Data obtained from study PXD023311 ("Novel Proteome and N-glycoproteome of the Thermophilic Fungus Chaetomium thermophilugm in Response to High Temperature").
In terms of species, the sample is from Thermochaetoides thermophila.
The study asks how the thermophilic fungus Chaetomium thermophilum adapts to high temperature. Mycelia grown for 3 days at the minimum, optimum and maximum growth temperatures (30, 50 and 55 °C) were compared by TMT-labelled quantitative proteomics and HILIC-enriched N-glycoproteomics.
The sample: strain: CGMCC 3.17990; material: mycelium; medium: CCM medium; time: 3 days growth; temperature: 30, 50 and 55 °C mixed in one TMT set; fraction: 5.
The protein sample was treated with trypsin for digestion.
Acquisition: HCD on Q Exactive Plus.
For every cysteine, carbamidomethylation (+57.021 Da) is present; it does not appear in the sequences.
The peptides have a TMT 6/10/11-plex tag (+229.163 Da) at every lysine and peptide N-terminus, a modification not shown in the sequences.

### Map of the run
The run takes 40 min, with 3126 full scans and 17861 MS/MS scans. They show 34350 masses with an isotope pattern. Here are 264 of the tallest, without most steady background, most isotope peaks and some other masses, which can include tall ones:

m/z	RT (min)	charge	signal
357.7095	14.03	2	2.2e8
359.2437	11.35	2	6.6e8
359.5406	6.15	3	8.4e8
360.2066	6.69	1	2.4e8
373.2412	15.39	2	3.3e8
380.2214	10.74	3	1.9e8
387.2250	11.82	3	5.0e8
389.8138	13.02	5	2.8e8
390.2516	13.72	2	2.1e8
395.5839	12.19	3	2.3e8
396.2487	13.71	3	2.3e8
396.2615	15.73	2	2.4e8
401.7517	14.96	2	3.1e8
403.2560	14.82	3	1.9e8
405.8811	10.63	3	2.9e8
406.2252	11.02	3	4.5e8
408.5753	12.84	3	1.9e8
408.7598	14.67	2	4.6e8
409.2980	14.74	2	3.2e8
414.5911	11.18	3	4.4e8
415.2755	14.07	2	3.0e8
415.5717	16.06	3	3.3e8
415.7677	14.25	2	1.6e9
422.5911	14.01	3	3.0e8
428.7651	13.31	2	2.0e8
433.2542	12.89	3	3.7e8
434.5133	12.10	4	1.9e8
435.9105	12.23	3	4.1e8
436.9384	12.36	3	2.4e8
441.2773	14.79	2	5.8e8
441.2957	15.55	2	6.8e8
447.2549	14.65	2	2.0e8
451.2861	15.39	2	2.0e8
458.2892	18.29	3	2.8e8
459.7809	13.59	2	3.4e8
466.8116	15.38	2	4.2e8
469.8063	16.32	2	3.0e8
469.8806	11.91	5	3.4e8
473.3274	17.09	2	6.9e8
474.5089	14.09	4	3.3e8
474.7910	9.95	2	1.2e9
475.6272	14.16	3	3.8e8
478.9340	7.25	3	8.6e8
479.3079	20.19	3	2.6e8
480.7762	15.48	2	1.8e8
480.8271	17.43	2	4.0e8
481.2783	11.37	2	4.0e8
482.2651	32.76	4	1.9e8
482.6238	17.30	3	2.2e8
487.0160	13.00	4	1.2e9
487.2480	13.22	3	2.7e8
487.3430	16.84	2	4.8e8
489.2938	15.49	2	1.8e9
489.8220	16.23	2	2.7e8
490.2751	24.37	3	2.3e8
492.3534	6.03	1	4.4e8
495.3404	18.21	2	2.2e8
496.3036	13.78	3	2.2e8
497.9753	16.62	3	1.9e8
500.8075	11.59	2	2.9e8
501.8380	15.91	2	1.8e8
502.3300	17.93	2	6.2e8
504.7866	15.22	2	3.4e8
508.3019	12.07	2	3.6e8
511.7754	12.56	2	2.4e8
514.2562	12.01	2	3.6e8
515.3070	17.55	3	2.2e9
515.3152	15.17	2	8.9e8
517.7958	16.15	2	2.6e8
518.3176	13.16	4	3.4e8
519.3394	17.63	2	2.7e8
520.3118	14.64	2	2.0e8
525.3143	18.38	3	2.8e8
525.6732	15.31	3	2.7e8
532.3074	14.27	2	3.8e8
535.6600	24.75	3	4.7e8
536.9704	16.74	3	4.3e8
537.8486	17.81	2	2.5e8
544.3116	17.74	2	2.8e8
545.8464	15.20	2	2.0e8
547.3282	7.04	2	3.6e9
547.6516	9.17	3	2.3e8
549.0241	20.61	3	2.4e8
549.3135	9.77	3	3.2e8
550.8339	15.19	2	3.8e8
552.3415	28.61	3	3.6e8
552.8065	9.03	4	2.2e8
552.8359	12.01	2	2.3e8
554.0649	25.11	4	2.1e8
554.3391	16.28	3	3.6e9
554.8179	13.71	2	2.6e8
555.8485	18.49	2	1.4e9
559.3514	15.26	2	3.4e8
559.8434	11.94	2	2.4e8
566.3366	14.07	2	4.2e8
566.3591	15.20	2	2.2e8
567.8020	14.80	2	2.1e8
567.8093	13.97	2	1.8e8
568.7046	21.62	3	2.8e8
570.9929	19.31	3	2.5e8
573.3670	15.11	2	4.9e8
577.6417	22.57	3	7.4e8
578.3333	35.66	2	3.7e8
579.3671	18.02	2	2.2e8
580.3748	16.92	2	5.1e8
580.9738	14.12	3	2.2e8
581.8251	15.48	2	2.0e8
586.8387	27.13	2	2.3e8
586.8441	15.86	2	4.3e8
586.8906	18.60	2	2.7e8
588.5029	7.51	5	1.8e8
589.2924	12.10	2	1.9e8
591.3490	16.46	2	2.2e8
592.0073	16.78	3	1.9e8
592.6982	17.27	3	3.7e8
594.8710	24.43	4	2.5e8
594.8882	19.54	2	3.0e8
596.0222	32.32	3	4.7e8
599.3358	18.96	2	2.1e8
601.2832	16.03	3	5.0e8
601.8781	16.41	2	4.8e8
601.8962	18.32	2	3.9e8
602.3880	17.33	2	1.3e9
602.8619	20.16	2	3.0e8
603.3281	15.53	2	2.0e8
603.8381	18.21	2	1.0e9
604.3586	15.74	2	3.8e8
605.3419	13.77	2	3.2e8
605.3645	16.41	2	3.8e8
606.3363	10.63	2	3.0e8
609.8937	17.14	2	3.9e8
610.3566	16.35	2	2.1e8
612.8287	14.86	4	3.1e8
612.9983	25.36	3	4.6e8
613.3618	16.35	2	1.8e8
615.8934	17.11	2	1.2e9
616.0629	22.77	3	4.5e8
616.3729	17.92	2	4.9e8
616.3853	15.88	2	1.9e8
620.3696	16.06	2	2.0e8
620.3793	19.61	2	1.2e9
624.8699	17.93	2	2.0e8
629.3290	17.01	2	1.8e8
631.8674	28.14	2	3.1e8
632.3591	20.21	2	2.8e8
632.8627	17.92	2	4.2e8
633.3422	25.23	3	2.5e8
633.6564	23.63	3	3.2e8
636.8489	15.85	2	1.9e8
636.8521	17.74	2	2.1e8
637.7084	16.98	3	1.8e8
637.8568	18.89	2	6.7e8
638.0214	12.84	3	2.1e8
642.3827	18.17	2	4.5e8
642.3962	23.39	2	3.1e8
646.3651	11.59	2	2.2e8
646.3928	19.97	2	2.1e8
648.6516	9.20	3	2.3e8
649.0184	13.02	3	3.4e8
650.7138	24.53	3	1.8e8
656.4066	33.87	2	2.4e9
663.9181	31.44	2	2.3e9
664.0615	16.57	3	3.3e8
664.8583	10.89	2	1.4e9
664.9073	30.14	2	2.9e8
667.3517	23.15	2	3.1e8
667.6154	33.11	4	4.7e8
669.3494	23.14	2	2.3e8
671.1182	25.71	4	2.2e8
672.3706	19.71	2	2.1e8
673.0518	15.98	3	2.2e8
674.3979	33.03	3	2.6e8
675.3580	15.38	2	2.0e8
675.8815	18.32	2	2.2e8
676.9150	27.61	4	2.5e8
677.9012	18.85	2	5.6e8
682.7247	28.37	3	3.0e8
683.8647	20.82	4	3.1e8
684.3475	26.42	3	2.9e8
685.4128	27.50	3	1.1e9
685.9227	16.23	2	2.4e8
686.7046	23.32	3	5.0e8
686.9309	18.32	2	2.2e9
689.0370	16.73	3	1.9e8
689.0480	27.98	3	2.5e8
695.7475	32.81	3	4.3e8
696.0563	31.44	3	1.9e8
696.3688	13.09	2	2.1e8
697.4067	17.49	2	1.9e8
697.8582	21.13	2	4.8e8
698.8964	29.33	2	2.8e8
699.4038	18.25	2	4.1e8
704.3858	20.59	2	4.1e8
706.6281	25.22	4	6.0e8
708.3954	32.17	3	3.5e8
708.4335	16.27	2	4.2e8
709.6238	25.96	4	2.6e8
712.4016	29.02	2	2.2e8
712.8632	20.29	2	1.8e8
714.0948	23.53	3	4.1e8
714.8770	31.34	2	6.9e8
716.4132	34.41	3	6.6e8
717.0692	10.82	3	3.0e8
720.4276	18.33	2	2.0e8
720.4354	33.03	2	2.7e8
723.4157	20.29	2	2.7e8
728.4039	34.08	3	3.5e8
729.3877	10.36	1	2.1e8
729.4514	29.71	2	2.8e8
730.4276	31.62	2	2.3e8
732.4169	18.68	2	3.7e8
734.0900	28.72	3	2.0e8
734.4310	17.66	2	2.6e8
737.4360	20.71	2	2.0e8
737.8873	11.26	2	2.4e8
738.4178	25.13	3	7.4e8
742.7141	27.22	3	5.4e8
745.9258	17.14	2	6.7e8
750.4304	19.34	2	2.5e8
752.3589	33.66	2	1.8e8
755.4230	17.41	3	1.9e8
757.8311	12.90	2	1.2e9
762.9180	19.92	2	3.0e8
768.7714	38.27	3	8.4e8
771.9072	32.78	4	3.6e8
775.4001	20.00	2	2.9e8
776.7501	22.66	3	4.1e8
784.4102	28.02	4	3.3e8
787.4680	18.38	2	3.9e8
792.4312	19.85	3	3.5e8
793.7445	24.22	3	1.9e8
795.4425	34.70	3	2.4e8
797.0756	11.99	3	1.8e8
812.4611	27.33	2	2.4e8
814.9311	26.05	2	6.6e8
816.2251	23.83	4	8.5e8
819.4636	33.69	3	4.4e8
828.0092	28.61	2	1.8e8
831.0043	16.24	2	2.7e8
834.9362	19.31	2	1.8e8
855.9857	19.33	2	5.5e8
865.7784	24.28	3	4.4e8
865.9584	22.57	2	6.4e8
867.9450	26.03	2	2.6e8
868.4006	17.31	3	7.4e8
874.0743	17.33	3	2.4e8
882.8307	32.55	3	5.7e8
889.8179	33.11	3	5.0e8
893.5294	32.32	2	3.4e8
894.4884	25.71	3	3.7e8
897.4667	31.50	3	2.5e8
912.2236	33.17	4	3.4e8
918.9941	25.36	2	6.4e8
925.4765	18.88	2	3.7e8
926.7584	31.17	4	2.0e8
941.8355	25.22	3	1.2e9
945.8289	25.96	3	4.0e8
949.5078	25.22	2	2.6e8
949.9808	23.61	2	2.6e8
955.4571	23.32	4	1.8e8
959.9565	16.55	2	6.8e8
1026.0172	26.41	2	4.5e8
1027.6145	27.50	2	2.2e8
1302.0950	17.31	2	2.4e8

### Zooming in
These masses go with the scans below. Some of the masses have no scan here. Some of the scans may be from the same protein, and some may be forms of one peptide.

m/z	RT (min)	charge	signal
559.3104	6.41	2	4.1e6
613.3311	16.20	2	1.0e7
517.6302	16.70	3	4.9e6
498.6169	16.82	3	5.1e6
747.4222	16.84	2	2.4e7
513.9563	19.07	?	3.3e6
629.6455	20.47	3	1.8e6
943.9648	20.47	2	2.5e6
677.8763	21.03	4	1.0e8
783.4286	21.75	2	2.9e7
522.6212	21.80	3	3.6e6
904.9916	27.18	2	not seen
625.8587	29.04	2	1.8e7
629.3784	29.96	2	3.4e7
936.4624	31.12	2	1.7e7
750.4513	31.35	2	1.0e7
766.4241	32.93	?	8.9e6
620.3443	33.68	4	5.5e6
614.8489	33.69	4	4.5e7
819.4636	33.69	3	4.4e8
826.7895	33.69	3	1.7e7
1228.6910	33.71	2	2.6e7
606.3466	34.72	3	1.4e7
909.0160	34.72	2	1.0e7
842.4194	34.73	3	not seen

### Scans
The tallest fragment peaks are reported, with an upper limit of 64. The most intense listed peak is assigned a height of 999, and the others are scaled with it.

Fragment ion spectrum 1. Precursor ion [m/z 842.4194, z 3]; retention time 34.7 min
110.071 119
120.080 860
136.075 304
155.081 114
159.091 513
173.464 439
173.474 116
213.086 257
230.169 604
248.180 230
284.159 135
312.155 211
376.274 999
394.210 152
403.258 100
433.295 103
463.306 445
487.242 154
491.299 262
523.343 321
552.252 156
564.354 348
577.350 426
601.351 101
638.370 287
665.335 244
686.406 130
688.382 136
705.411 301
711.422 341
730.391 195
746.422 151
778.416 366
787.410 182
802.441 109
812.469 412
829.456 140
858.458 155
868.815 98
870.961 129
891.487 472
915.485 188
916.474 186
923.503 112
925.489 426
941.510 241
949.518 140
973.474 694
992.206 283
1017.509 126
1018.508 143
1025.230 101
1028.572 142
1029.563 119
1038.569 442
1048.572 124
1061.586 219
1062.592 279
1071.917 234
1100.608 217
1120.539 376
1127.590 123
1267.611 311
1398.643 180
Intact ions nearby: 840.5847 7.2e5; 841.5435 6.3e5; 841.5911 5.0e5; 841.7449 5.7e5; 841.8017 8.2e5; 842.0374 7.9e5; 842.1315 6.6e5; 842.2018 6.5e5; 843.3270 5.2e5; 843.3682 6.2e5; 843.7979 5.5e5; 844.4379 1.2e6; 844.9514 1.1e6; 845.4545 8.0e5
Assignment: AVNSGEADFFMWETFTSK (0.98)
Source protein: Ca3427-like PBP 2 domain-containing protein (CTHT_0050400, G0SD13, Chaetomium thermophilum)
Marked peaks: y1 (376.274) | imm F (120.080) | b8 (973.474) | cleaved tag (230.169) | imm W (159.091) | y2 (463.306) | y5 (812.469) | b9 (1120.539) | y3 (564.354) | y4 (711.422) | b10 (1267.611) | y6 (941.510) | b6 (787.410) | b11 (1398.643) | y7 (1127.590) | y6-H2O (923.503) | b4 (601.351)

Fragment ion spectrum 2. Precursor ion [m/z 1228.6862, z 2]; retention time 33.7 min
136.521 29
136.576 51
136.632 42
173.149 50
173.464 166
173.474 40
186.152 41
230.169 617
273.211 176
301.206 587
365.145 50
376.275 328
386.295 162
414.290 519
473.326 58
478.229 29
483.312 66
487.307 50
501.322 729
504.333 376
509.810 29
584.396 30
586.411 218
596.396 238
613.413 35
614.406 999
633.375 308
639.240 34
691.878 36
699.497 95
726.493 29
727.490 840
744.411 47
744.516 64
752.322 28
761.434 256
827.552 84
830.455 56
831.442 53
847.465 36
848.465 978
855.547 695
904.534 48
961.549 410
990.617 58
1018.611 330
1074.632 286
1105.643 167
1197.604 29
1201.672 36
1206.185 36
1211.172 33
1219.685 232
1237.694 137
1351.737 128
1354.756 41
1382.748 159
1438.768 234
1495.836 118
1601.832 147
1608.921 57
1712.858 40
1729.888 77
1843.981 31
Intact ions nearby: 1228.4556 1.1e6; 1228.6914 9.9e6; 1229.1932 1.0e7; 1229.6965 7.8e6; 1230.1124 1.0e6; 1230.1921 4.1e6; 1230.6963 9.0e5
Assignment: AISLIQYSNYLISQEQK (0.99)
Source protein: Glucoamylase (CTHT_0020730, G0S3E5, Chaetomium thermophilum)
Marked peaks: b4 (614.406) | y5 (848.465) | b5 (727.490) | b3 (501.322) | b6 (855.547) | cleaved tag (230.169) | b1 (301.206) | b2 (414.290) | y6 (961.549) | y2 (504.333) | b7 (1018.611) | y1 (376.275) | y3 (633.375) | y7 (1074.632) | y4 (761.434) | b4-H2O (596.396) | y10 (1438.768) | b9 (1219.685) | a4 (586.411) | a1 (273.211) | b8 (1105.643) | a2 (386.295) | b10 (1382.748) | y11 (1601.832) | y8 (1237.694) | y9 (1351.737) | b11 (1495.836) | a5 (699.497) | a6 (827.552) | y12 (1729.888) | b3-H2O (483.312) | a3 (473.326) | a7 (990.617) | b12 (1608.921) | y5-H2O (830.455) | y5-NH3 (831.442) | internal-YSN (365.145) | y2-NH3 (487.307) | y4-NH3 (744.411) | a10 (1354.756) | y12-NH3 (1712.858) | b9-H2O (1201.672) | internal-SNYL (478.229)

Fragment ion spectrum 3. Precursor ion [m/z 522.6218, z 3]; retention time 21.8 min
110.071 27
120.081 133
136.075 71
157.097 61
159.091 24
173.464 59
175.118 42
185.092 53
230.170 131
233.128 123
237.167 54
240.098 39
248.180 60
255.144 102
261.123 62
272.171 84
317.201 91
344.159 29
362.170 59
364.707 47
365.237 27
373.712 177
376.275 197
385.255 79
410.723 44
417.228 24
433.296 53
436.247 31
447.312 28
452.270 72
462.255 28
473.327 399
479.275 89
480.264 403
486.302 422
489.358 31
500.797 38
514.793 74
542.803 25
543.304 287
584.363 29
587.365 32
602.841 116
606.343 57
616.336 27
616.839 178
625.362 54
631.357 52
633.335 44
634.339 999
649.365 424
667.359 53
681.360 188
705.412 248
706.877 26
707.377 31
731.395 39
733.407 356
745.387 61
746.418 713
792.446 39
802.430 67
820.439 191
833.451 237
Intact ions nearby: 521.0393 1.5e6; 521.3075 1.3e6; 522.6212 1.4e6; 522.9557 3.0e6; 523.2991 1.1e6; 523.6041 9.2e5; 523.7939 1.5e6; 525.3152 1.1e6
Assignment: SYPGVSPYTLPR (0.99)
Source protein: Ubiquitin-like domain-containing protein (CTHT_0006060, G0RYB1, Chaetomium thermophilum)
Marked peaks: b4 (634.339) | y6 (746.418) | y5 (649.365) | y4 (486.302) | b2 (480.264) | b5 (733.407) | a5 (705.412) | y7 (833.451) | b6 (820.439) | y6(2+) (373.712) | cleaved tag (230.170) | internal-YP-CO (233.128) | y2-NH3 (255.144) | b1 (317.201) | y2 (272.171) | y3 (385.255) | a2 (452.270) | imm Y (136.075) | b6-H2O (802.430) | internal-YP (261.123) | internal-GV (157.097) | internal-PYT (362.170) | a4 (606.343) | internal-SP (185.092) | y5-H2O (631.357) | y6-H2O(2+) (364.707) | y1 (175.118) | a6 (792.446) | internal-PYT-H2O (344.159) | b2-H2O (462.255) | y7(2+) (417.228)

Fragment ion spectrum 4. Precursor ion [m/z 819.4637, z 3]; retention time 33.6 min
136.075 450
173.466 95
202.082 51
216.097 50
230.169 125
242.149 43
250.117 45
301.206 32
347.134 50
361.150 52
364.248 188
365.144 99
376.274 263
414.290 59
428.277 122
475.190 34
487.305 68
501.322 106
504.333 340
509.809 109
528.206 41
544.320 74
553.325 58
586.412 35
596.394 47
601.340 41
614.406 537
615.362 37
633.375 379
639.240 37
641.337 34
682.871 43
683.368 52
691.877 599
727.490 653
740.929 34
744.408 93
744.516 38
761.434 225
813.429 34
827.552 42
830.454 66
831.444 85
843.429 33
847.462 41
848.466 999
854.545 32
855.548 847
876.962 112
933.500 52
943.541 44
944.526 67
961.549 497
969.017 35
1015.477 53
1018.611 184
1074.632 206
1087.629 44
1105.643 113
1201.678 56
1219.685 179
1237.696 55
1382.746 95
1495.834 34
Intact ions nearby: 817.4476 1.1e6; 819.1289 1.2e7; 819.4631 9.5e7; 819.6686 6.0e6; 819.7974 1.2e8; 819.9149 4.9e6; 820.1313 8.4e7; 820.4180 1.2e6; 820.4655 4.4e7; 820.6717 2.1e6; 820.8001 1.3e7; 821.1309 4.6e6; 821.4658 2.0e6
The same neutral mass as scan 2, in a different charge state and at about the same time. Recurring here: scan 2's y1, y2, y3, y4, y5, y6, y7 and y8.
Assignment: AISLIQYSNYLISQEQK (0.99)
Source protein: Glucoamylase (CTHT_0020730, G0S3E5, Chaetomium thermophilum)
Marked peaks: y5 (848.466) | b6 (855.548) | b5 (727.490) | b4 (614.406) | y6 (961.549) | imm Y (136.075) | y3 (633.375) | y2 (504.333) | y1 (376.274) | y4 (761.434) | y7 (1074.632) | b7 (1018.611) | b9 (1219.685) | cleaved tag (230.169) | b8 (1105.643) | b3 (501.322) | internal-YSN (365.144) | b10 (1382.746) | y4-NH3 (744.408) | y5-NH3 (831.444) | y2-NH3 (487.305) | y6-NH3 (944.526) | y5-H2O (830.454) | b2 (414.290) | b9-H2O (1201.678) | y8 (1237.696) | internal-SN (202.082) | internal-YSN-H2O (347.134) | internal-SQ (216.097) | b4-H2O (596.394) | y6-H2O (943.541) | b8-H2O (1087.629) | internal-IQ (242.149) | a6 (827.552) | internal-YSNY (528.206) | y3-H2O (615.362) | a4 (586.412) | b11 (1495.834) | b1 (301.206)

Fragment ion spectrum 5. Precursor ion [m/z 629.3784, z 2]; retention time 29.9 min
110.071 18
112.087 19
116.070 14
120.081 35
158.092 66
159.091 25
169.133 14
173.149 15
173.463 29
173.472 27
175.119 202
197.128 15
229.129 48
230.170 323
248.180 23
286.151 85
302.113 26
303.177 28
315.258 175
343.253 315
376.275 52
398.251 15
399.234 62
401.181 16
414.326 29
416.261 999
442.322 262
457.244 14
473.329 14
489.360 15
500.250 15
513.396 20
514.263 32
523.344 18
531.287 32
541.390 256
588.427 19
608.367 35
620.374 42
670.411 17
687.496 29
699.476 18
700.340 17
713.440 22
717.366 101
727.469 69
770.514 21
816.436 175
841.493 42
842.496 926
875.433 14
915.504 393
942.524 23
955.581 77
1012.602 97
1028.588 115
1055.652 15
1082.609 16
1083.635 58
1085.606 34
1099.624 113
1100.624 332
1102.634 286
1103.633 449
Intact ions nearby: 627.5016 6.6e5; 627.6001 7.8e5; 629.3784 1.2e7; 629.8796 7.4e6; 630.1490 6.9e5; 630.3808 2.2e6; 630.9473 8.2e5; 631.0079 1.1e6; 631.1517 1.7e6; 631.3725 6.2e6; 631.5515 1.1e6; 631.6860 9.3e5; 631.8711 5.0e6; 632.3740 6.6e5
Assignment: IVVWDLGAR (0.99)
Source protein: Putative antiviral protein (CTHT_0001720, G0RZ51, Chaetomium thermophilum)
Marked peaks: y4 (416.261) | b5 (842.496) | y8 (915.504) | cleaved tag (230.170) | b1 (343.253) | b2 (442.322) | b3 (541.390) | y1 (175.119) | a1 (315.258) | y7 (816.436) | y6 (717.366) | b7 (1012.602) | y3-NH3 (286.151) | b6 (955.581) | b4 (727.469) | y1-NH3 (158.092) | y4-NH3 (399.234) | b8 (1083.635) | y2-NH3 (229.129) | parent-H2O(2+) (620.374) | y5 (531.287) | y5-NH3 (514.263) | a2 (414.326) | y3 (303.177) | internal-WD (302.113) | imm W (159.091) | a3 (513.396) | imm R-NH3 (112.087) | a4 (699.476) | y6-NH3 (700.340) | internal-VWD (401.181) | y4-H2O (398.251) | internal-VVWD (500.250)

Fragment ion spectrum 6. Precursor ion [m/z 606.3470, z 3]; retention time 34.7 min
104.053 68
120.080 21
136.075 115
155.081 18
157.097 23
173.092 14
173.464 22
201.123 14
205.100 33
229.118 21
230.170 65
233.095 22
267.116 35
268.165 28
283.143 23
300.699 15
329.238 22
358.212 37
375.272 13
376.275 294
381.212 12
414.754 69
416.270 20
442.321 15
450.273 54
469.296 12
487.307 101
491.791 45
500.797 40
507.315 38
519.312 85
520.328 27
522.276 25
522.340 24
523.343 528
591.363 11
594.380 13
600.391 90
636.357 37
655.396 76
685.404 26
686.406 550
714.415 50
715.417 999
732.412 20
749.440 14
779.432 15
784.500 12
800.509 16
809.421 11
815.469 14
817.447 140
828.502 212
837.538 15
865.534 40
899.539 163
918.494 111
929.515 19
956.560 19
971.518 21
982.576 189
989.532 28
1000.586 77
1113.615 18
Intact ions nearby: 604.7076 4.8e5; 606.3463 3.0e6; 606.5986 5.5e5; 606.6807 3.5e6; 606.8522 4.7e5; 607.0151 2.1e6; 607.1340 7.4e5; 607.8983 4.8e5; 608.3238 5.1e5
Assignment: VSALDIATMYFK (0.99)
Source protein: Imidazole glycerol phosphate synthase hisHF (CTHT_0040360, G0S9Y8, Chaetomium thermophilum)
Marked peaks: b5 (715.417) | y3 (686.406) | y2 (523.343) | y1 (376.275) | b6 (828.502) | b8-H2O (982.576) | b7 (899.539) | y4 (817.447) | imm Y (136.075) | y5 (918.494) | b3 (487.307) | b4 (600.391) | b8 (1000.586) | imm M (104.053) | cleaved tag (230.170) | internal-TM-CO (205.100) | y6 (989.532) | b1 (329.238) | internal-TM (233.095) | imm F (120.080) | y6-H2O (971.518) | internal-LD (229.118) | b2 (416.270) | internal-AT-H2O (155.081) | b9-H2O (1113.615) | a6 (800.509) | internal-AT (173.092) | internal-LD-CO (201.123) | b3-H2O (469.296)

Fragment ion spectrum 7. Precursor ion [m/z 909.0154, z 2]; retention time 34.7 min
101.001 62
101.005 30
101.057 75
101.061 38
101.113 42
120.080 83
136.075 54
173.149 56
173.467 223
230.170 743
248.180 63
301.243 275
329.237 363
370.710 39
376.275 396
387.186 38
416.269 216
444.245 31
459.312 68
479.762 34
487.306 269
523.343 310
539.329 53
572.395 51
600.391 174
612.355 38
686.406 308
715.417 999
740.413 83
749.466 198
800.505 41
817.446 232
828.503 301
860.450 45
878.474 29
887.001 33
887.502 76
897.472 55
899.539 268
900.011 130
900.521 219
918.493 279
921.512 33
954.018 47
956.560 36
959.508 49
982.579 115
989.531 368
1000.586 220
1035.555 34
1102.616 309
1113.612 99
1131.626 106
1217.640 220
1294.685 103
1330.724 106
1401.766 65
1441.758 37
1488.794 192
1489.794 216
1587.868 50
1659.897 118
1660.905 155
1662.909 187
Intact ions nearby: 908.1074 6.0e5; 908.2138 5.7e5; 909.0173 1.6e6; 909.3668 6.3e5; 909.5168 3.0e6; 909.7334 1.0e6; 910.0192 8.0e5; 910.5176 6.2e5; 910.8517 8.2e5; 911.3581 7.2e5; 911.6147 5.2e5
The same neutral mass as scan 6, in a different charge state and at about the same time. Recurring here: scan 6's b7, b8, y1, y2, y3, y4, y5 and y6.
Assignment: VSALDIATMYFK (0.99)
Source protein: Imidazole glycerol phosphate synthase hisHF (CTHT_0040360, G0S9Y8, Chaetomium thermophilum)
Marked peaks: b5 (715.417) | cleaved tag (230.170) | y1 (376.275) | y6 (989.531) | b1 (329.237) | y2 (523.343) | y7 (1102.616) | y3 (686.406) | b6 (828.503) | y5 (918.493) | a1 (301.243) | b3 (487.306) | b7 (899.539) | y4 (817.446) | b8 (1000.586) | y8 (1217.640) | b2 (416.269) | y11 iso1 (1489.794) | y11 (1488.794) | b4 (600.391) | parent-H2O(2+) (900.011) | b8-H2O (982.579) | b9 (1131.626) | y9 (1330.724) | b10 (1294.685) | b9-H2O (1113.612) | imm F (120.080) | a3 (459.312) | y10 (1401.766) | imm Y (136.075) | a4 (572.395) | a6 (800.505) | internal-SALD (387.186) | b11 (1441.758)

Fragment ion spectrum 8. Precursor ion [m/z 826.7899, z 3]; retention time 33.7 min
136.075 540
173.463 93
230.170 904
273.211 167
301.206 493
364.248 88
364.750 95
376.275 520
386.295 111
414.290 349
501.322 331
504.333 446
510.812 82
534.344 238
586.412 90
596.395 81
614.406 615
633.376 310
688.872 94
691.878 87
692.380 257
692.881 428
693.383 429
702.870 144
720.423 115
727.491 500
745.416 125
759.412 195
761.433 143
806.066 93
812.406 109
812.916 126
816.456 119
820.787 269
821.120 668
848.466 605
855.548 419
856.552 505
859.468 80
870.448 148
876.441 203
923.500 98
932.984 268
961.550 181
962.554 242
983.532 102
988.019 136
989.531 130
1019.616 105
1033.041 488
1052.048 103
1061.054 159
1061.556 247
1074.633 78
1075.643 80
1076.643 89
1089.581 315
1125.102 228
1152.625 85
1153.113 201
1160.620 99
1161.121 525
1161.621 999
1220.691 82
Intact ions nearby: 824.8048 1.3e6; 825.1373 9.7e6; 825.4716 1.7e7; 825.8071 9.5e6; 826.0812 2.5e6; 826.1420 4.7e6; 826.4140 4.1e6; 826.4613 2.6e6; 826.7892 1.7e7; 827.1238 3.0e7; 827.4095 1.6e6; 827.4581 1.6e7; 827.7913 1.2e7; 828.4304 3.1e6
Assignment: no reliable match

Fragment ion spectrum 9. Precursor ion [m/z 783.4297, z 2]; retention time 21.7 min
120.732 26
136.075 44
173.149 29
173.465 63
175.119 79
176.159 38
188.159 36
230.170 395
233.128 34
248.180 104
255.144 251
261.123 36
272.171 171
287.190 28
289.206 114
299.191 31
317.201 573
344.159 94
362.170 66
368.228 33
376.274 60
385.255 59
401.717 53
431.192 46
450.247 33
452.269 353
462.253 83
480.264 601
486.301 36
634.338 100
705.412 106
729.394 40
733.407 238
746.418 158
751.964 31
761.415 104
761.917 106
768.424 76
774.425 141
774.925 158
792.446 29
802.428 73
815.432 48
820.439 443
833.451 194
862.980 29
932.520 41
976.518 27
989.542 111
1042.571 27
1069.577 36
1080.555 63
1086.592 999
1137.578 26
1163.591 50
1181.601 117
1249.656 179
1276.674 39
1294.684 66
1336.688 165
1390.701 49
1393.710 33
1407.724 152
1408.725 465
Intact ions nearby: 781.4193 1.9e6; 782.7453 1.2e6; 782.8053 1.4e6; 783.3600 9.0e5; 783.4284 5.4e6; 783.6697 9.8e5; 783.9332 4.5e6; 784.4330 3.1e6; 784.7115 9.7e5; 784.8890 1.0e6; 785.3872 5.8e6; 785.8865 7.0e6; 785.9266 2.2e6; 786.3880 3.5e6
The same neutral mass as scan 3, in a different charge state and at about the same time. Recurring here: scan 3's b5, b6, y1, y2, y3, y4, y6 and y7.
Assignment: SYPGVSPYTLPR (0.99)
Source protein: Ubiquitin-like domain-containing protein (CTHT_0006060, G0RYB1, Chaetomium thermophilum)
Marked peaks: y10 (1086.592) | b2 (480.264) | b1 (317.201) | b6 (820.439) | cleaved tag (230.170) | a2 (452.269) | y2-NH3 (255.144) | b5 (733.407) | y7 (833.451) | y11 (1249.656) | y2 (272.171) | y6 (746.418) | parent-H2O(2+) iso1 (774.925) | parent-H2O(2+) (774.425) | b9 (1181.601) | a1 (289.206) | y9 (989.542) | a5 (705.412) | b4 (634.338) | internal-PYT-H2O (344.159) | b2-H2O (462.253) | y1 (175.119) | b6-H2O (802.428) | b10 (1294.684) | internal-PYT (362.170) | b8 (1080.555) | y3 (385.255) | b9-H2O (1163.591) | y7-H2O (815.432) | imm Y (136.075) | y8 (932.520) | y6-NH3 (729.394) | b10-H2O (1276.674) | internal-YP (261.123) | y4 (486.301) | internal-YP-CO (233.128) | y3-NH3 (368.228) | a6 (792.446)

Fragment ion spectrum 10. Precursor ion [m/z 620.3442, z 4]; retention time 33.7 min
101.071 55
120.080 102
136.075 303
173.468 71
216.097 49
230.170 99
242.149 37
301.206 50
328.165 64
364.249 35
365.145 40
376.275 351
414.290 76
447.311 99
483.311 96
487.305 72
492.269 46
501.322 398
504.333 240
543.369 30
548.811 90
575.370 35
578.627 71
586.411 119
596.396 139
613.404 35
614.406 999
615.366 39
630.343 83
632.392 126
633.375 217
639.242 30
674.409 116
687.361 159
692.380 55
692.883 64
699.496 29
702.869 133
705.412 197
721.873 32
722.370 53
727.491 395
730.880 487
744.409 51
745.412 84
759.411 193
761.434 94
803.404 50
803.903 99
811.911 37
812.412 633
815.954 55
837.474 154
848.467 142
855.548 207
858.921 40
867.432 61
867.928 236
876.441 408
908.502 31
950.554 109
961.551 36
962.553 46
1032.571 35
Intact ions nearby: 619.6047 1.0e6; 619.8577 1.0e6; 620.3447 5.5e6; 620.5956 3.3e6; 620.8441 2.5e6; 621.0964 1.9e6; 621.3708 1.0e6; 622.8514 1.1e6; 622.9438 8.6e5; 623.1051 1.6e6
Assignment: unknown

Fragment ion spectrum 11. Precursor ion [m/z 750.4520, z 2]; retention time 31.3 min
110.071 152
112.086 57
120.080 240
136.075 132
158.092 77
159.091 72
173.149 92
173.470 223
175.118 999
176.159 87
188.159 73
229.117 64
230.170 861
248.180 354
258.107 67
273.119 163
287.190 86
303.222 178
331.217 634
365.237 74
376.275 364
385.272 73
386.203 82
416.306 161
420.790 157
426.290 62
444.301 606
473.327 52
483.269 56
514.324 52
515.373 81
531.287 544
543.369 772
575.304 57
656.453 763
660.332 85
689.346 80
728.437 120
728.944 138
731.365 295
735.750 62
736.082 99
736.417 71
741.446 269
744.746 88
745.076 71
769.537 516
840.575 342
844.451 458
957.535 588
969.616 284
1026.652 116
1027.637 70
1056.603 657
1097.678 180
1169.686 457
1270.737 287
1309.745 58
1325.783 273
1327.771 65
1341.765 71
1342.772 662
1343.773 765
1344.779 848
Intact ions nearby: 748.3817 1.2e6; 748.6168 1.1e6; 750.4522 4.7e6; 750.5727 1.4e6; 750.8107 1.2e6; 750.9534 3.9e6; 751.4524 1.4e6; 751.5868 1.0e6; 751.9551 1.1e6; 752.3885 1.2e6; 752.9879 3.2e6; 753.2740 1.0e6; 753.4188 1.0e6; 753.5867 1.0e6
Assignment: TIVIIAEGALDR (0.99)
Source protein: ATP-dependent 6-phosphofructokinase (CTHT_0014530, G0S1R4, Chaetomium thermophilum)
Marked peaks: y1 (175.118) | cleaved tag (230.170) | b3 (543.369) | b4 (656.453) | y10 (1056.603) | b1 (331.217) | b2 (444.301) | y9 (957.535) | y5 (531.287) | b5 (769.537) | y8 (844.451) | y11 (1169.686) | b6 (840.575) | y7 (731.365) | b7 (969.616) | b11 (1325.783) | parent-H2O(2+) (741.446) | b9 (1097.678) | a1 (303.222) | y2-NH3 (273.119) | a2 (416.306) | y6 (660.332) | y3-NH3 (386.203) | a3 (515.373) | y1-NH3 (158.092) | internal-AEG (258.107) | internal-LD (229.117) | b2-H2O (426.290) | imm R-NH3 (112.086)

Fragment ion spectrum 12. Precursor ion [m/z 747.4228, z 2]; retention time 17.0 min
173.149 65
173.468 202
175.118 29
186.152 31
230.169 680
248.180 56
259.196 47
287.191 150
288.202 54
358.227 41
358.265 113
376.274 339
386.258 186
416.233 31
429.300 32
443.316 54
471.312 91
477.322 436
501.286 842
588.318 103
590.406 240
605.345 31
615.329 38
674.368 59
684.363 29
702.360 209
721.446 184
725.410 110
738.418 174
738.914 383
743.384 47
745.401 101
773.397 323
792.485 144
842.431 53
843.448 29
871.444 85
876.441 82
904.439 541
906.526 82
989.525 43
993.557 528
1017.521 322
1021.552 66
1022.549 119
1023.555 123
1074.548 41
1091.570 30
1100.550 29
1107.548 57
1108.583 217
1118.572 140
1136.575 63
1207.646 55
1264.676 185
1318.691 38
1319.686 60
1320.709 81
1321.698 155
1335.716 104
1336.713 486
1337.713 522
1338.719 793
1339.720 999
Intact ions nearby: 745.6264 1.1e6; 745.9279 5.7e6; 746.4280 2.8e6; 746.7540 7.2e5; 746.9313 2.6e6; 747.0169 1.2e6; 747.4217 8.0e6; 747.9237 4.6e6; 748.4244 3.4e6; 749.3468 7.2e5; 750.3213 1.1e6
Assignment: GVDSNAMITK (0.99)
Source protein: Ca3427-like PBP 2 domain-containing protein (CTHT_0050400, G0SD13, Chaetomium thermophilum)
Marked peaks: b3 (501.286) | cleaved tag (230.169) | b7 (904.439) | y7 (993.557) | y2 (477.322) | parent-NH3(2+) (738.914) | y1 (376.274) | b6 (773.397) | b8 (1017.521) | y3 (590.406) | y8 (1108.583) | b5 (702.360) | b2 (386.258) | y4 (721.446) | parent-H2O(2+) (738.418) | b1 (287.191) | y5 (792.485) | b9 (1118.572) | a2 (358.265) | b4 (588.318) | a6 (745.401) | a7 (876.441) | y6 (906.526) | a5 (674.368) | y9 (1207.646) | a1 (259.196) | a8 (989.525) | b9-H2O (1100.550)

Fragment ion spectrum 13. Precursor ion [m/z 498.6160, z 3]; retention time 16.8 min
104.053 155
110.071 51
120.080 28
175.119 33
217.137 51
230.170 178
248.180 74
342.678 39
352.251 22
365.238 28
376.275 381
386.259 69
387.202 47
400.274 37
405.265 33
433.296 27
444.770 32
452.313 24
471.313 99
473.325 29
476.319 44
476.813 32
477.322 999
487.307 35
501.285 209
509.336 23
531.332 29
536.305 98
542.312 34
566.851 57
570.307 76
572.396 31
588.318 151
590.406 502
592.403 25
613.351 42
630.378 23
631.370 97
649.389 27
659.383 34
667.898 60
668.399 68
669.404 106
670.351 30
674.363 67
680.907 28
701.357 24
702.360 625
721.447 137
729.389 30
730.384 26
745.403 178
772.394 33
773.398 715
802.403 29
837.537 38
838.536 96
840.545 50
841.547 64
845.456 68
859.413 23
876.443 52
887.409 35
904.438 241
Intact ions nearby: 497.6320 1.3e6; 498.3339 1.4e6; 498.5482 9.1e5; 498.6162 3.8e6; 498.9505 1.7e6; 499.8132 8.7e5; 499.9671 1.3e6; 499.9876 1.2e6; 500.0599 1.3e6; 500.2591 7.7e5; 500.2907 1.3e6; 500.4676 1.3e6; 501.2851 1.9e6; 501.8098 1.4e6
Same neutral mass as scan 12, at another charge and at about the same time. Shared peaks include scan 12's b4, b5, b6, b7, y1, y2, y3 and y4.
Assignment: GVDSNAMITK (0.99)
Source protein: Ca3427-like PBP 2 domain-containing protein (CTHT_0050400, G0SD13, Chaetomium thermophilum)
Marked peaks: y2 (477.322) | b6 (773.398) | b5 (702.360) | y3 (590.406) | y1 (376.275) | b7 (904.438) | b3 (501.285) | a6 (745.403) | cleaved tag (230.170) | imm M (104.053) | b4 (588.318) | y4 (721.447) | b4-H2O (570.307) | b2 (386.259) | a5 (674.363) | a7 (876.443) | b7-NH3 (887.409) | y3-H2O (572.396)

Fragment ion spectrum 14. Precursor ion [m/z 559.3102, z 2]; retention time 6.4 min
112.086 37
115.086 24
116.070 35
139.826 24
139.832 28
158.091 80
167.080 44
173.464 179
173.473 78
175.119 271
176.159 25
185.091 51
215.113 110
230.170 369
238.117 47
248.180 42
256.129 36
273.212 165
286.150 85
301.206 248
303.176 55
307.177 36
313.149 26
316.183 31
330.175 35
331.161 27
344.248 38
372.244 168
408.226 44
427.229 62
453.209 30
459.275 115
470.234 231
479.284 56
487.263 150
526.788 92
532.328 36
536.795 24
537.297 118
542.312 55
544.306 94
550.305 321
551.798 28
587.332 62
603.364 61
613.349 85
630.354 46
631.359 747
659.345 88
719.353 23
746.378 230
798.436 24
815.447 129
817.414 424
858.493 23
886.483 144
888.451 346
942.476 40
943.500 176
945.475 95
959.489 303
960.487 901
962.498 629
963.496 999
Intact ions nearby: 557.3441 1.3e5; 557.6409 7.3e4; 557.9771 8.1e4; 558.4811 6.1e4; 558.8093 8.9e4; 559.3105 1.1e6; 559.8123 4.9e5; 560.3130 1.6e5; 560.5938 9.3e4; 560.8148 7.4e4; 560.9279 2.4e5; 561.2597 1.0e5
Assignment: AASTAPSAGR (0.99)
Source protein: Zinc finger domain-containing protein (CTHT_0058170, G0SCR6, Chaetomium thermophilum)
Marked peaks: b5 (631.359) | y9 (817.414) | cleaved tag (230.170) | parent-H2O(2+) (550.305) | y1 (175.119) | b1 (301.206) | y5-NH3 (470.234) | y8 (746.378) | b9 (943.500) | b2 (372.244) | a1 (273.212) | y5 (487.263) | b8 (886.483) | b7 (815.447) | b3 (459.275) | y2-NH3 (215.113) | y7 (659.345) | y3-NH3 (286.150) | b5-H2O (613.349) | y1-NH3 (158.091) | a5 (603.364) | y3 (303.176) | b4-H2O (542.312) | internal-PS (185.091) | internal-APS-H2O (238.117) | internal-PS-H2O (167.080) | a2 (344.248) | imm R-NH3 (112.086) | internal-APS (256.129) | y7(2+) (330.175) | internal-ASTA (331.161) | internal-PSAG (313.149)

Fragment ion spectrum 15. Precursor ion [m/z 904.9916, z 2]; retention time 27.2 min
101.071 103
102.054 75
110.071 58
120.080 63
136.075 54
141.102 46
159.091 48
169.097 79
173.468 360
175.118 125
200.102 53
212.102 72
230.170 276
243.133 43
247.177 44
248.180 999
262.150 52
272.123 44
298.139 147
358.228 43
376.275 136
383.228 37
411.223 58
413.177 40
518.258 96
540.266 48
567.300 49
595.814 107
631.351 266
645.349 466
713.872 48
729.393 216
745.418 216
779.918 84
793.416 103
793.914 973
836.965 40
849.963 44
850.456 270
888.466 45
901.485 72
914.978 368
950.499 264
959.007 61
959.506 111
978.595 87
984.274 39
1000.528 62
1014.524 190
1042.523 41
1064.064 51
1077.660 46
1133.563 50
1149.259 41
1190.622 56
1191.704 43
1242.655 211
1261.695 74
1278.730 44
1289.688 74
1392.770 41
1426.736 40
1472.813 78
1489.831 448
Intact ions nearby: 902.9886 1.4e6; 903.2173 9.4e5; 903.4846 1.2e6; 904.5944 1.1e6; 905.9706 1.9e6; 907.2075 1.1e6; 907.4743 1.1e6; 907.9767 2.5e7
Assignment: no confident match

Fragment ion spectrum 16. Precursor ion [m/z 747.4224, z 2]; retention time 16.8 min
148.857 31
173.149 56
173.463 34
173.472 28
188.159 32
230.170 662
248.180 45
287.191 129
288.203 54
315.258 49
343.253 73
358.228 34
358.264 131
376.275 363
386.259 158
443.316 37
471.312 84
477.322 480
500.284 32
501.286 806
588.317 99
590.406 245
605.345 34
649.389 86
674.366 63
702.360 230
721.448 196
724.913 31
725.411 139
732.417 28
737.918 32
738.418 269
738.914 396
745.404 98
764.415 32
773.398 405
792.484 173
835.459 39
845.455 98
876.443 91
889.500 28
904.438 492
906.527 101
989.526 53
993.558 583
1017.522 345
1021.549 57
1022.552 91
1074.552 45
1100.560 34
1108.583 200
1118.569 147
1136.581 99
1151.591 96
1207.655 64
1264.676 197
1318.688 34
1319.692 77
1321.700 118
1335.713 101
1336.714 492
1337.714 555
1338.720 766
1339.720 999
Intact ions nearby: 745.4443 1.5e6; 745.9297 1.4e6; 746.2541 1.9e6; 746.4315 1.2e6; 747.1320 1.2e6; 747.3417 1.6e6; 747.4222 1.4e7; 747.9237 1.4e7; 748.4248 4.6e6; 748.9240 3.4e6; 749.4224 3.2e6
Same precursor as scan 12 and at about the same time. The peaks in common include scan 12's y2, y3, y4, y5, y6, y7, y8 and y9.
Assignment: GVDSNAMITK (0.99)
Source protein: Ca3427-like PBP 2 domain-containing protein (CTHT_0050400, G0SD13, Chaetomium thermophilum)
Marked peaks: b3 (501.286) | cleaved tag (230.170) | y7 (993.558) | b7 (904.438) | y2 (477.322) | b6 (773.398) | parent-NH3(2+) (738.914) | y1 (376.275) | b8 (1017.522) | parent-H2O(2+) (738.418) | y3 (590.406) | b5 (702.360) | y8 (1108.583) | y4 (721.448) | y5 (792.484) | b2 (386.259) | b9 (1118.569) | a2 (358.264) | b1 (287.191) | y6 (906.527) | b4 (588.317) | a6 (745.404) | a7 (876.443) | y9 (1207.655) | a5 (674.366) | a8 (989.526) | b9-H2O (1100.560) | y6-NH3 (889.500)

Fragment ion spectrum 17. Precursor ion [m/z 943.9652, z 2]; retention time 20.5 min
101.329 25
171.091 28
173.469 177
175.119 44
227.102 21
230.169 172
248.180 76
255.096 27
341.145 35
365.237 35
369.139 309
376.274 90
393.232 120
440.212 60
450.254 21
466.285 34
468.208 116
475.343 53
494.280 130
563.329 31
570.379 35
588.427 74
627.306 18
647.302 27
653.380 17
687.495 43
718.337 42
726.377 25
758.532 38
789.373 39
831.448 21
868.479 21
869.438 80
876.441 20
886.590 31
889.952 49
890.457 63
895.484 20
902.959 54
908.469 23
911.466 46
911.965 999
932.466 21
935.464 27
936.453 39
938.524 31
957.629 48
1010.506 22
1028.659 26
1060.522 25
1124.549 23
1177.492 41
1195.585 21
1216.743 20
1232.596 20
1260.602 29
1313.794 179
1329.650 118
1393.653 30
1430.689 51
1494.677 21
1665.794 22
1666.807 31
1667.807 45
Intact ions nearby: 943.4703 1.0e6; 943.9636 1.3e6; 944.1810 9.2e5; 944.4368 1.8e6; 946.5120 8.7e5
Assignment: YTPSNGM(ox)QAEQFLR (0.90)
Source protein: Glucoamylase (CTHT_0020730, G0S3E5, Chaetomium thermophilum)
Marked peaks: parent-CH4SO(2+) (911.965) | cleaved tag (230.169) | b2 (494.280) | b1 (393.232) | y12-CH4SO (1329.650) | y13-CH4SO (1430.689) | y1 (175.119) | a1 (365.237) | a2 (466.285) | y4 (563.329) | y12 (1393.653) | b10-CH4SO (1260.602) | b8-CH4SO (1060.522) | b7-CH4SO (932.466) | y11-CH4SO (1232.596)

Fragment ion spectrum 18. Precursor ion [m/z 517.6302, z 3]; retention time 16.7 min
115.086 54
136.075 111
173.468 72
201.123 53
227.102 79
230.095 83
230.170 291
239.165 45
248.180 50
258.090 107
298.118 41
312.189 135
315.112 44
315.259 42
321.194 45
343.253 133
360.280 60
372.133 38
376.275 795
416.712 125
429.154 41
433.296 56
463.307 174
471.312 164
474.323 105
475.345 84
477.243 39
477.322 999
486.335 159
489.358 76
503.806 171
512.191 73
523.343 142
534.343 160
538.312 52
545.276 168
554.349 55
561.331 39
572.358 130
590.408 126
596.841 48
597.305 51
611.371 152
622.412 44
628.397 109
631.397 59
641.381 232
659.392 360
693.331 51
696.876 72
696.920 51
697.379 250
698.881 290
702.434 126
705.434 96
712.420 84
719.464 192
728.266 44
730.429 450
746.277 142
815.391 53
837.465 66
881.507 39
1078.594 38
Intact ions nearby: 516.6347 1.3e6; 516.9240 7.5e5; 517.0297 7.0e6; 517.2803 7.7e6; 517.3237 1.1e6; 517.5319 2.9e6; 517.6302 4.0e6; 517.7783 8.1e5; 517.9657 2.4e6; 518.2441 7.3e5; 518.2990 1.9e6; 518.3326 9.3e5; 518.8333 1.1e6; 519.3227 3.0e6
Assignment: EGEMRPVFK (0.95)
Source protein: Trafficking protein particle complex subunit 2-like protein (CTHT_0045180, G0S9B0, Chaetomium thermophilum)
Marked peaks: y1 (376.275) | cleaved tag (230.170) | y4 (719.464) | y6(2+) (503.806) | b3 (545.276) | y2 (523.343) | y4-NH3 (702.434) | b5(2+) (416.712) | b5-NH3 (815.391) | y8(2+) (596.841) | y3 (622.412)
Another precursor seems to contribute: LQTSAPCGGGTTDITK [z=4] - b2 (471.312) | y2 (477.322) | b3 (572.358) | y3 (590.408) | b4 (659.392) | y4 (705.434) | b5 (730.429) | y9 (1078.594)

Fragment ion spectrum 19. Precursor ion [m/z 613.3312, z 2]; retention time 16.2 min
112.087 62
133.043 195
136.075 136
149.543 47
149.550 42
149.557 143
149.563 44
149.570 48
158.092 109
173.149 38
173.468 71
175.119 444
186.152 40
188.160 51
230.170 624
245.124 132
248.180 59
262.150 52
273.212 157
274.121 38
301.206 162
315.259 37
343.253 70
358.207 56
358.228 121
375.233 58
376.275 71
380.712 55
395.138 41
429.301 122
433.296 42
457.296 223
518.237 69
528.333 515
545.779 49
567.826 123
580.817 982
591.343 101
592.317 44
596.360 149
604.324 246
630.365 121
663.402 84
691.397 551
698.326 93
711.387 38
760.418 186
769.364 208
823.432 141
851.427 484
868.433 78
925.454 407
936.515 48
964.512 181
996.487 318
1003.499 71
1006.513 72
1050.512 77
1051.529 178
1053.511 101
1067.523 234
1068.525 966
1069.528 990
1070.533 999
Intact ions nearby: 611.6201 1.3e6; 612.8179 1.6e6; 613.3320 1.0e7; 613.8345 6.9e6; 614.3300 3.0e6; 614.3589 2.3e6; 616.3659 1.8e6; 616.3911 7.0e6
Assignment: AGVAYCLSR (0.99)
Source protein: ATP-dependent 6-phosphofructokinase (CTHT_0014530, G0S1R4, Chaetomium thermophilum)
Marked peaks: cleaved tag (230.170) | b5 (691.397) | b4 (528.333) | b6 (851.427) | y1 (175.119) | y8 (925.454) | parent-H2O(2+) (604.324) | b3 (457.296) | y6 (769.364) | imm C(cam) (133.043) | b7 (964.512) | b1 (301.206) | a1 (273.212) | a6 (823.432) | imm Y (136.075) | y2-NH3 (245.124) | a3 (429.301) | b2 (358.228) | y1-NH3 (158.092) | y5 (698.326) | a5 (663.402) | y7 (868.433) | y4-NH3 (518.237) | imm R-NH3 (112.087) | y3 (375.233) | y3-NH3 (358.207) | y2 (262.150) | a7 (936.515) | internal-AYC (395.138)

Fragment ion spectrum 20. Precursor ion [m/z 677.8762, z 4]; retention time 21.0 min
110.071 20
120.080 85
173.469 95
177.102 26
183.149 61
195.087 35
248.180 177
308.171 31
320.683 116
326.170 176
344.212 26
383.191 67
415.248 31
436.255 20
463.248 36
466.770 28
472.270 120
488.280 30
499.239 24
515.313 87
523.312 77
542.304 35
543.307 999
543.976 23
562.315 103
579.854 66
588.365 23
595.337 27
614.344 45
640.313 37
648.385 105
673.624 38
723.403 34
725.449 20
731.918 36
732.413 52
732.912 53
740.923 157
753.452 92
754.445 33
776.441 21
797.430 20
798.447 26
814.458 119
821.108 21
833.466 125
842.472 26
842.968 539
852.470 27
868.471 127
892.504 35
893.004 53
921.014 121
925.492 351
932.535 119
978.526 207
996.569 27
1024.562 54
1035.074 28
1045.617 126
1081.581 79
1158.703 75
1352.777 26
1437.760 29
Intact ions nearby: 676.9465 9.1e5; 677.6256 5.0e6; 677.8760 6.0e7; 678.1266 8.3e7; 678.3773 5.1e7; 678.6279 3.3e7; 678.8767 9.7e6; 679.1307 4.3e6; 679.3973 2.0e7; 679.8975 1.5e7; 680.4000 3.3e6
Assignment: no reliable match

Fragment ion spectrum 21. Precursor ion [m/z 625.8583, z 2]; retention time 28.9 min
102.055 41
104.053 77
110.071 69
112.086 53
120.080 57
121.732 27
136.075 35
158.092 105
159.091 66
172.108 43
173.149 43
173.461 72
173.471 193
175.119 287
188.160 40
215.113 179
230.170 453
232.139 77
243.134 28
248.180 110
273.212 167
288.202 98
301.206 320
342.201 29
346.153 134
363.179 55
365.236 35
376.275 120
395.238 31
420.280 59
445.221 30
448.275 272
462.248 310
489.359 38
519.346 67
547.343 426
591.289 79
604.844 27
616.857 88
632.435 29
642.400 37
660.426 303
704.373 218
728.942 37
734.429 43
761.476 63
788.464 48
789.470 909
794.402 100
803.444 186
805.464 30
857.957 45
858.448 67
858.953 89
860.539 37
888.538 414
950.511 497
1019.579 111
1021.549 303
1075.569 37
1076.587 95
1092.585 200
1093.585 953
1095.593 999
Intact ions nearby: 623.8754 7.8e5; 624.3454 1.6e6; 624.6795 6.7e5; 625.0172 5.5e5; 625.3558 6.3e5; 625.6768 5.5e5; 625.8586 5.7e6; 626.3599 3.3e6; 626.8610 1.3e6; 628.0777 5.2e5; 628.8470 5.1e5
Assignment: AFVIEVMGR (0.99)
Source protein: ATP-dependent 6-phosphofructokinase (CTHT_0014530, G0S1R4, Chaetomium thermophilum)
Marked peaks: b5 (789.470) | y8 (950.511) | cleaved tag (230.170) | b3 (547.343) | b6 (888.538) | b1 (301.206) | y4 (462.248) | b4 (660.426) | y1 (175.119) | b2 (448.275) | y6 (704.373) | y7 (803.444) | y2-NH3 (215.113) | a1 (273.212) | y3-NH3 (346.153) | b7 (1019.579) | y1-NH3 (158.092) | parent-H2O(2+) (616.857) | y5 (591.289) | imm M (104.053) | y2 (232.139) | a3 (519.346) | a5 (761.476) | a2 (420.280) | imm F (120.080) | y3 (363.179) | imm R-NH3 (112.086) | imm E (102.055) | a6 (860.539) | y4-NH3 (445.221) | a4 (632.435) | internal-VIE (342.201) | internal-IE (243.134)

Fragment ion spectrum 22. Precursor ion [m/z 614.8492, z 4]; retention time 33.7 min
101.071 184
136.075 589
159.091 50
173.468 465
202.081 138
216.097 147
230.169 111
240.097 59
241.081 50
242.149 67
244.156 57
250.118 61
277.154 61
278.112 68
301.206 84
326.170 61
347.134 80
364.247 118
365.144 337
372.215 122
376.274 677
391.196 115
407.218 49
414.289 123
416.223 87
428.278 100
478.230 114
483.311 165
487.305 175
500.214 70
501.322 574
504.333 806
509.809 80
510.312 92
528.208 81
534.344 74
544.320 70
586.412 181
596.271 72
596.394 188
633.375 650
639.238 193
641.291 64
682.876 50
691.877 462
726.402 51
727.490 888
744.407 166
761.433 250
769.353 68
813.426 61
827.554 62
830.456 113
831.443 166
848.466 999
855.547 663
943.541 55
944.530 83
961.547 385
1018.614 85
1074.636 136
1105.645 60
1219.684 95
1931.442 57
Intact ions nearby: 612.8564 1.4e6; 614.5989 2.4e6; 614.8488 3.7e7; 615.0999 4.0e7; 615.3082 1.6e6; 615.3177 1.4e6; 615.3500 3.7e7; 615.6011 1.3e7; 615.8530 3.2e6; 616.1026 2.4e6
The same neutral mass as scan 4, in a different charge state and at about the same time. Recurring here: scan 4's b9, y1, y2, y3, y4, y5, y6 and y7.
Assignment: AISLIQYSNYLISQEQK (0.99)
Source protein: Glucoamylase (CTHT_0020730, G0S3E5, Chaetomium thermophilum)
Marked peaks: y5 (848.466) | b5 (727.490) | y2 (504.333) | y1 (376.274) | b6 (855.547) | y3 (633.375) | imm Y (136.075) | b3 (501.322) | y6 (961.547) | internal-YSN (365.144) | y4 (761.433) | b4-H2O (596.394) | imm Q (101.071) | y2-NH3 (487.305) | y4-NH3 (744.407) | y5-NH3 (831.443) | b3-H2O (483.311) | internal-SQ (216.097) | internal-SN (202.081) | y7 (1074.636) | b2 (414.289) | y4-H2O(2+) (372.215) | internal-NYL (391.196) | internal-SNYL (478.230) | y5-H2O (830.456) | cleaved tag (230.169) | b9 (1219.684) | y5-NH3(2+) (416.223) | b7 (1018.614) | b1 (301.206) | y6-NH3 (944.530) | internal-YSNY (528.208) | internal-YSN-H2O (347.134) | internal-NY (278.112) | internal-IQ (242.149) | a6 (827.554) | internal-YL (277.154) | internal-NY-CO (250.118) | b8 (1105.645) | y2-NH3(2+) (244.156) | y6-H2O (943.541)

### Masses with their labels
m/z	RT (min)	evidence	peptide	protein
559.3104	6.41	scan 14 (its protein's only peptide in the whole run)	AASTAPSAGR	Zinc finger domain-containing protein (G0SCR6) (rests on one peptide)
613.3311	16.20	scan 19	AGVAYCLSR	ATP-dependent 6-phosphofructokinase (G0S1R4)
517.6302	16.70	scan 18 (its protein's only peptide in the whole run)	EGEMRPVFK	Trafficking protein particle complex subunit 2-like protein (G0S9B0) (rests on one peptide)
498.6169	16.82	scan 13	GVDSNAMITK	Ca3427-like PBP 2 domain-containing protein (G0SD13)
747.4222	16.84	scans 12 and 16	GVDSNAMITK	Ca3427-like PBP 2 domain-containing protein (G0SD13)
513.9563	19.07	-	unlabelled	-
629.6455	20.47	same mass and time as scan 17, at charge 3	YTPSNGM(ox)QAEQFLR	Glucoamylase (G0S3E5)
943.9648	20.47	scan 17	YTPSNGM(ox)QAEQFLR	Glucoamylase (G0S3E5)
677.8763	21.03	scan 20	unlabelled	-
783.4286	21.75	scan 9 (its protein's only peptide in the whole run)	SYPGVSPYTLPR	Ubiquitin-like domain-containing protein (G0RYB1) (rests on one peptide)
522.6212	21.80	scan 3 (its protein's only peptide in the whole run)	SYPGVSPYTLPR	Ubiquitin-like domain-containing protein (G0RYB1) (rests on one peptide)
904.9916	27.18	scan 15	unlabelled	-
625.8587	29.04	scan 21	AFVIEVMGR	ATP-dependent 6-phosphofructokinase (G0S1R4)
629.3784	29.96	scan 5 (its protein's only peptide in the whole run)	IVVWDLGAR	Putative antiviral protein (G0RZ51) (rests on one peptide)
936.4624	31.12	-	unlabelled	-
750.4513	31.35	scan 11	TIVIIAEGALDR	ATP-dependent 6-phosphofructokinase (G0S1R4)
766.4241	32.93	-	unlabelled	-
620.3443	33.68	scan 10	unlabelled	-
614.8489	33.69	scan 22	AISLIQYSNYLISQEQK	Glucoamylase (G0S3E5)
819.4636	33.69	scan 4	AISLIQYSNYLISQEQK	Glucoamylase (G0S3E5)
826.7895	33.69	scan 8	unlabelled	-
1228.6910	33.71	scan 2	AISLIQYSNYLISQEQK	Glucoamylase (G0S3E5)
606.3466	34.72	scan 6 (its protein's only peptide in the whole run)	VSALDIATMYFK	Imidazole glycerol phosphate synthase hisHF (G0S9Y8) (rests on one peptide)
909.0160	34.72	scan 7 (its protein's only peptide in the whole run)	VSALDIATMYFK	Imidazole glycerol phosphate synthase hisHF (G0S9Y8) (rests on one peptide)
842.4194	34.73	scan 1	AVNSGEADFFMWETFTSK	Ca3427-like PBP 2 domain-containing protein (G0SD13)

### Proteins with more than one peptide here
- Scans 1, 12, 13 and 16: 2 peptides of Ca3427-like PBP 2 domain-containing protein (CTHT_0050400, G0SD13, Chaetomium thermophilum). These scans cover residues 160-177 and 291-300 of its 302 residues.
- Scans 2, 4, 17 and 22: 2 peptides of Glucoamylase (CTHT_0020730, G0S3E5, Chaetomium thermophilum). These scans cover residues 190-206 and 455-468 of its 663 residues.
- Scans 11, 19 and 21: 3 peptides of ATP-dependent 6-phosphofructokinase (CTHT_0014530, G0S1R4, Chaetomium thermophilum). These scans cover residues 342-350, 398-409 and 567-575 of its 936 residues.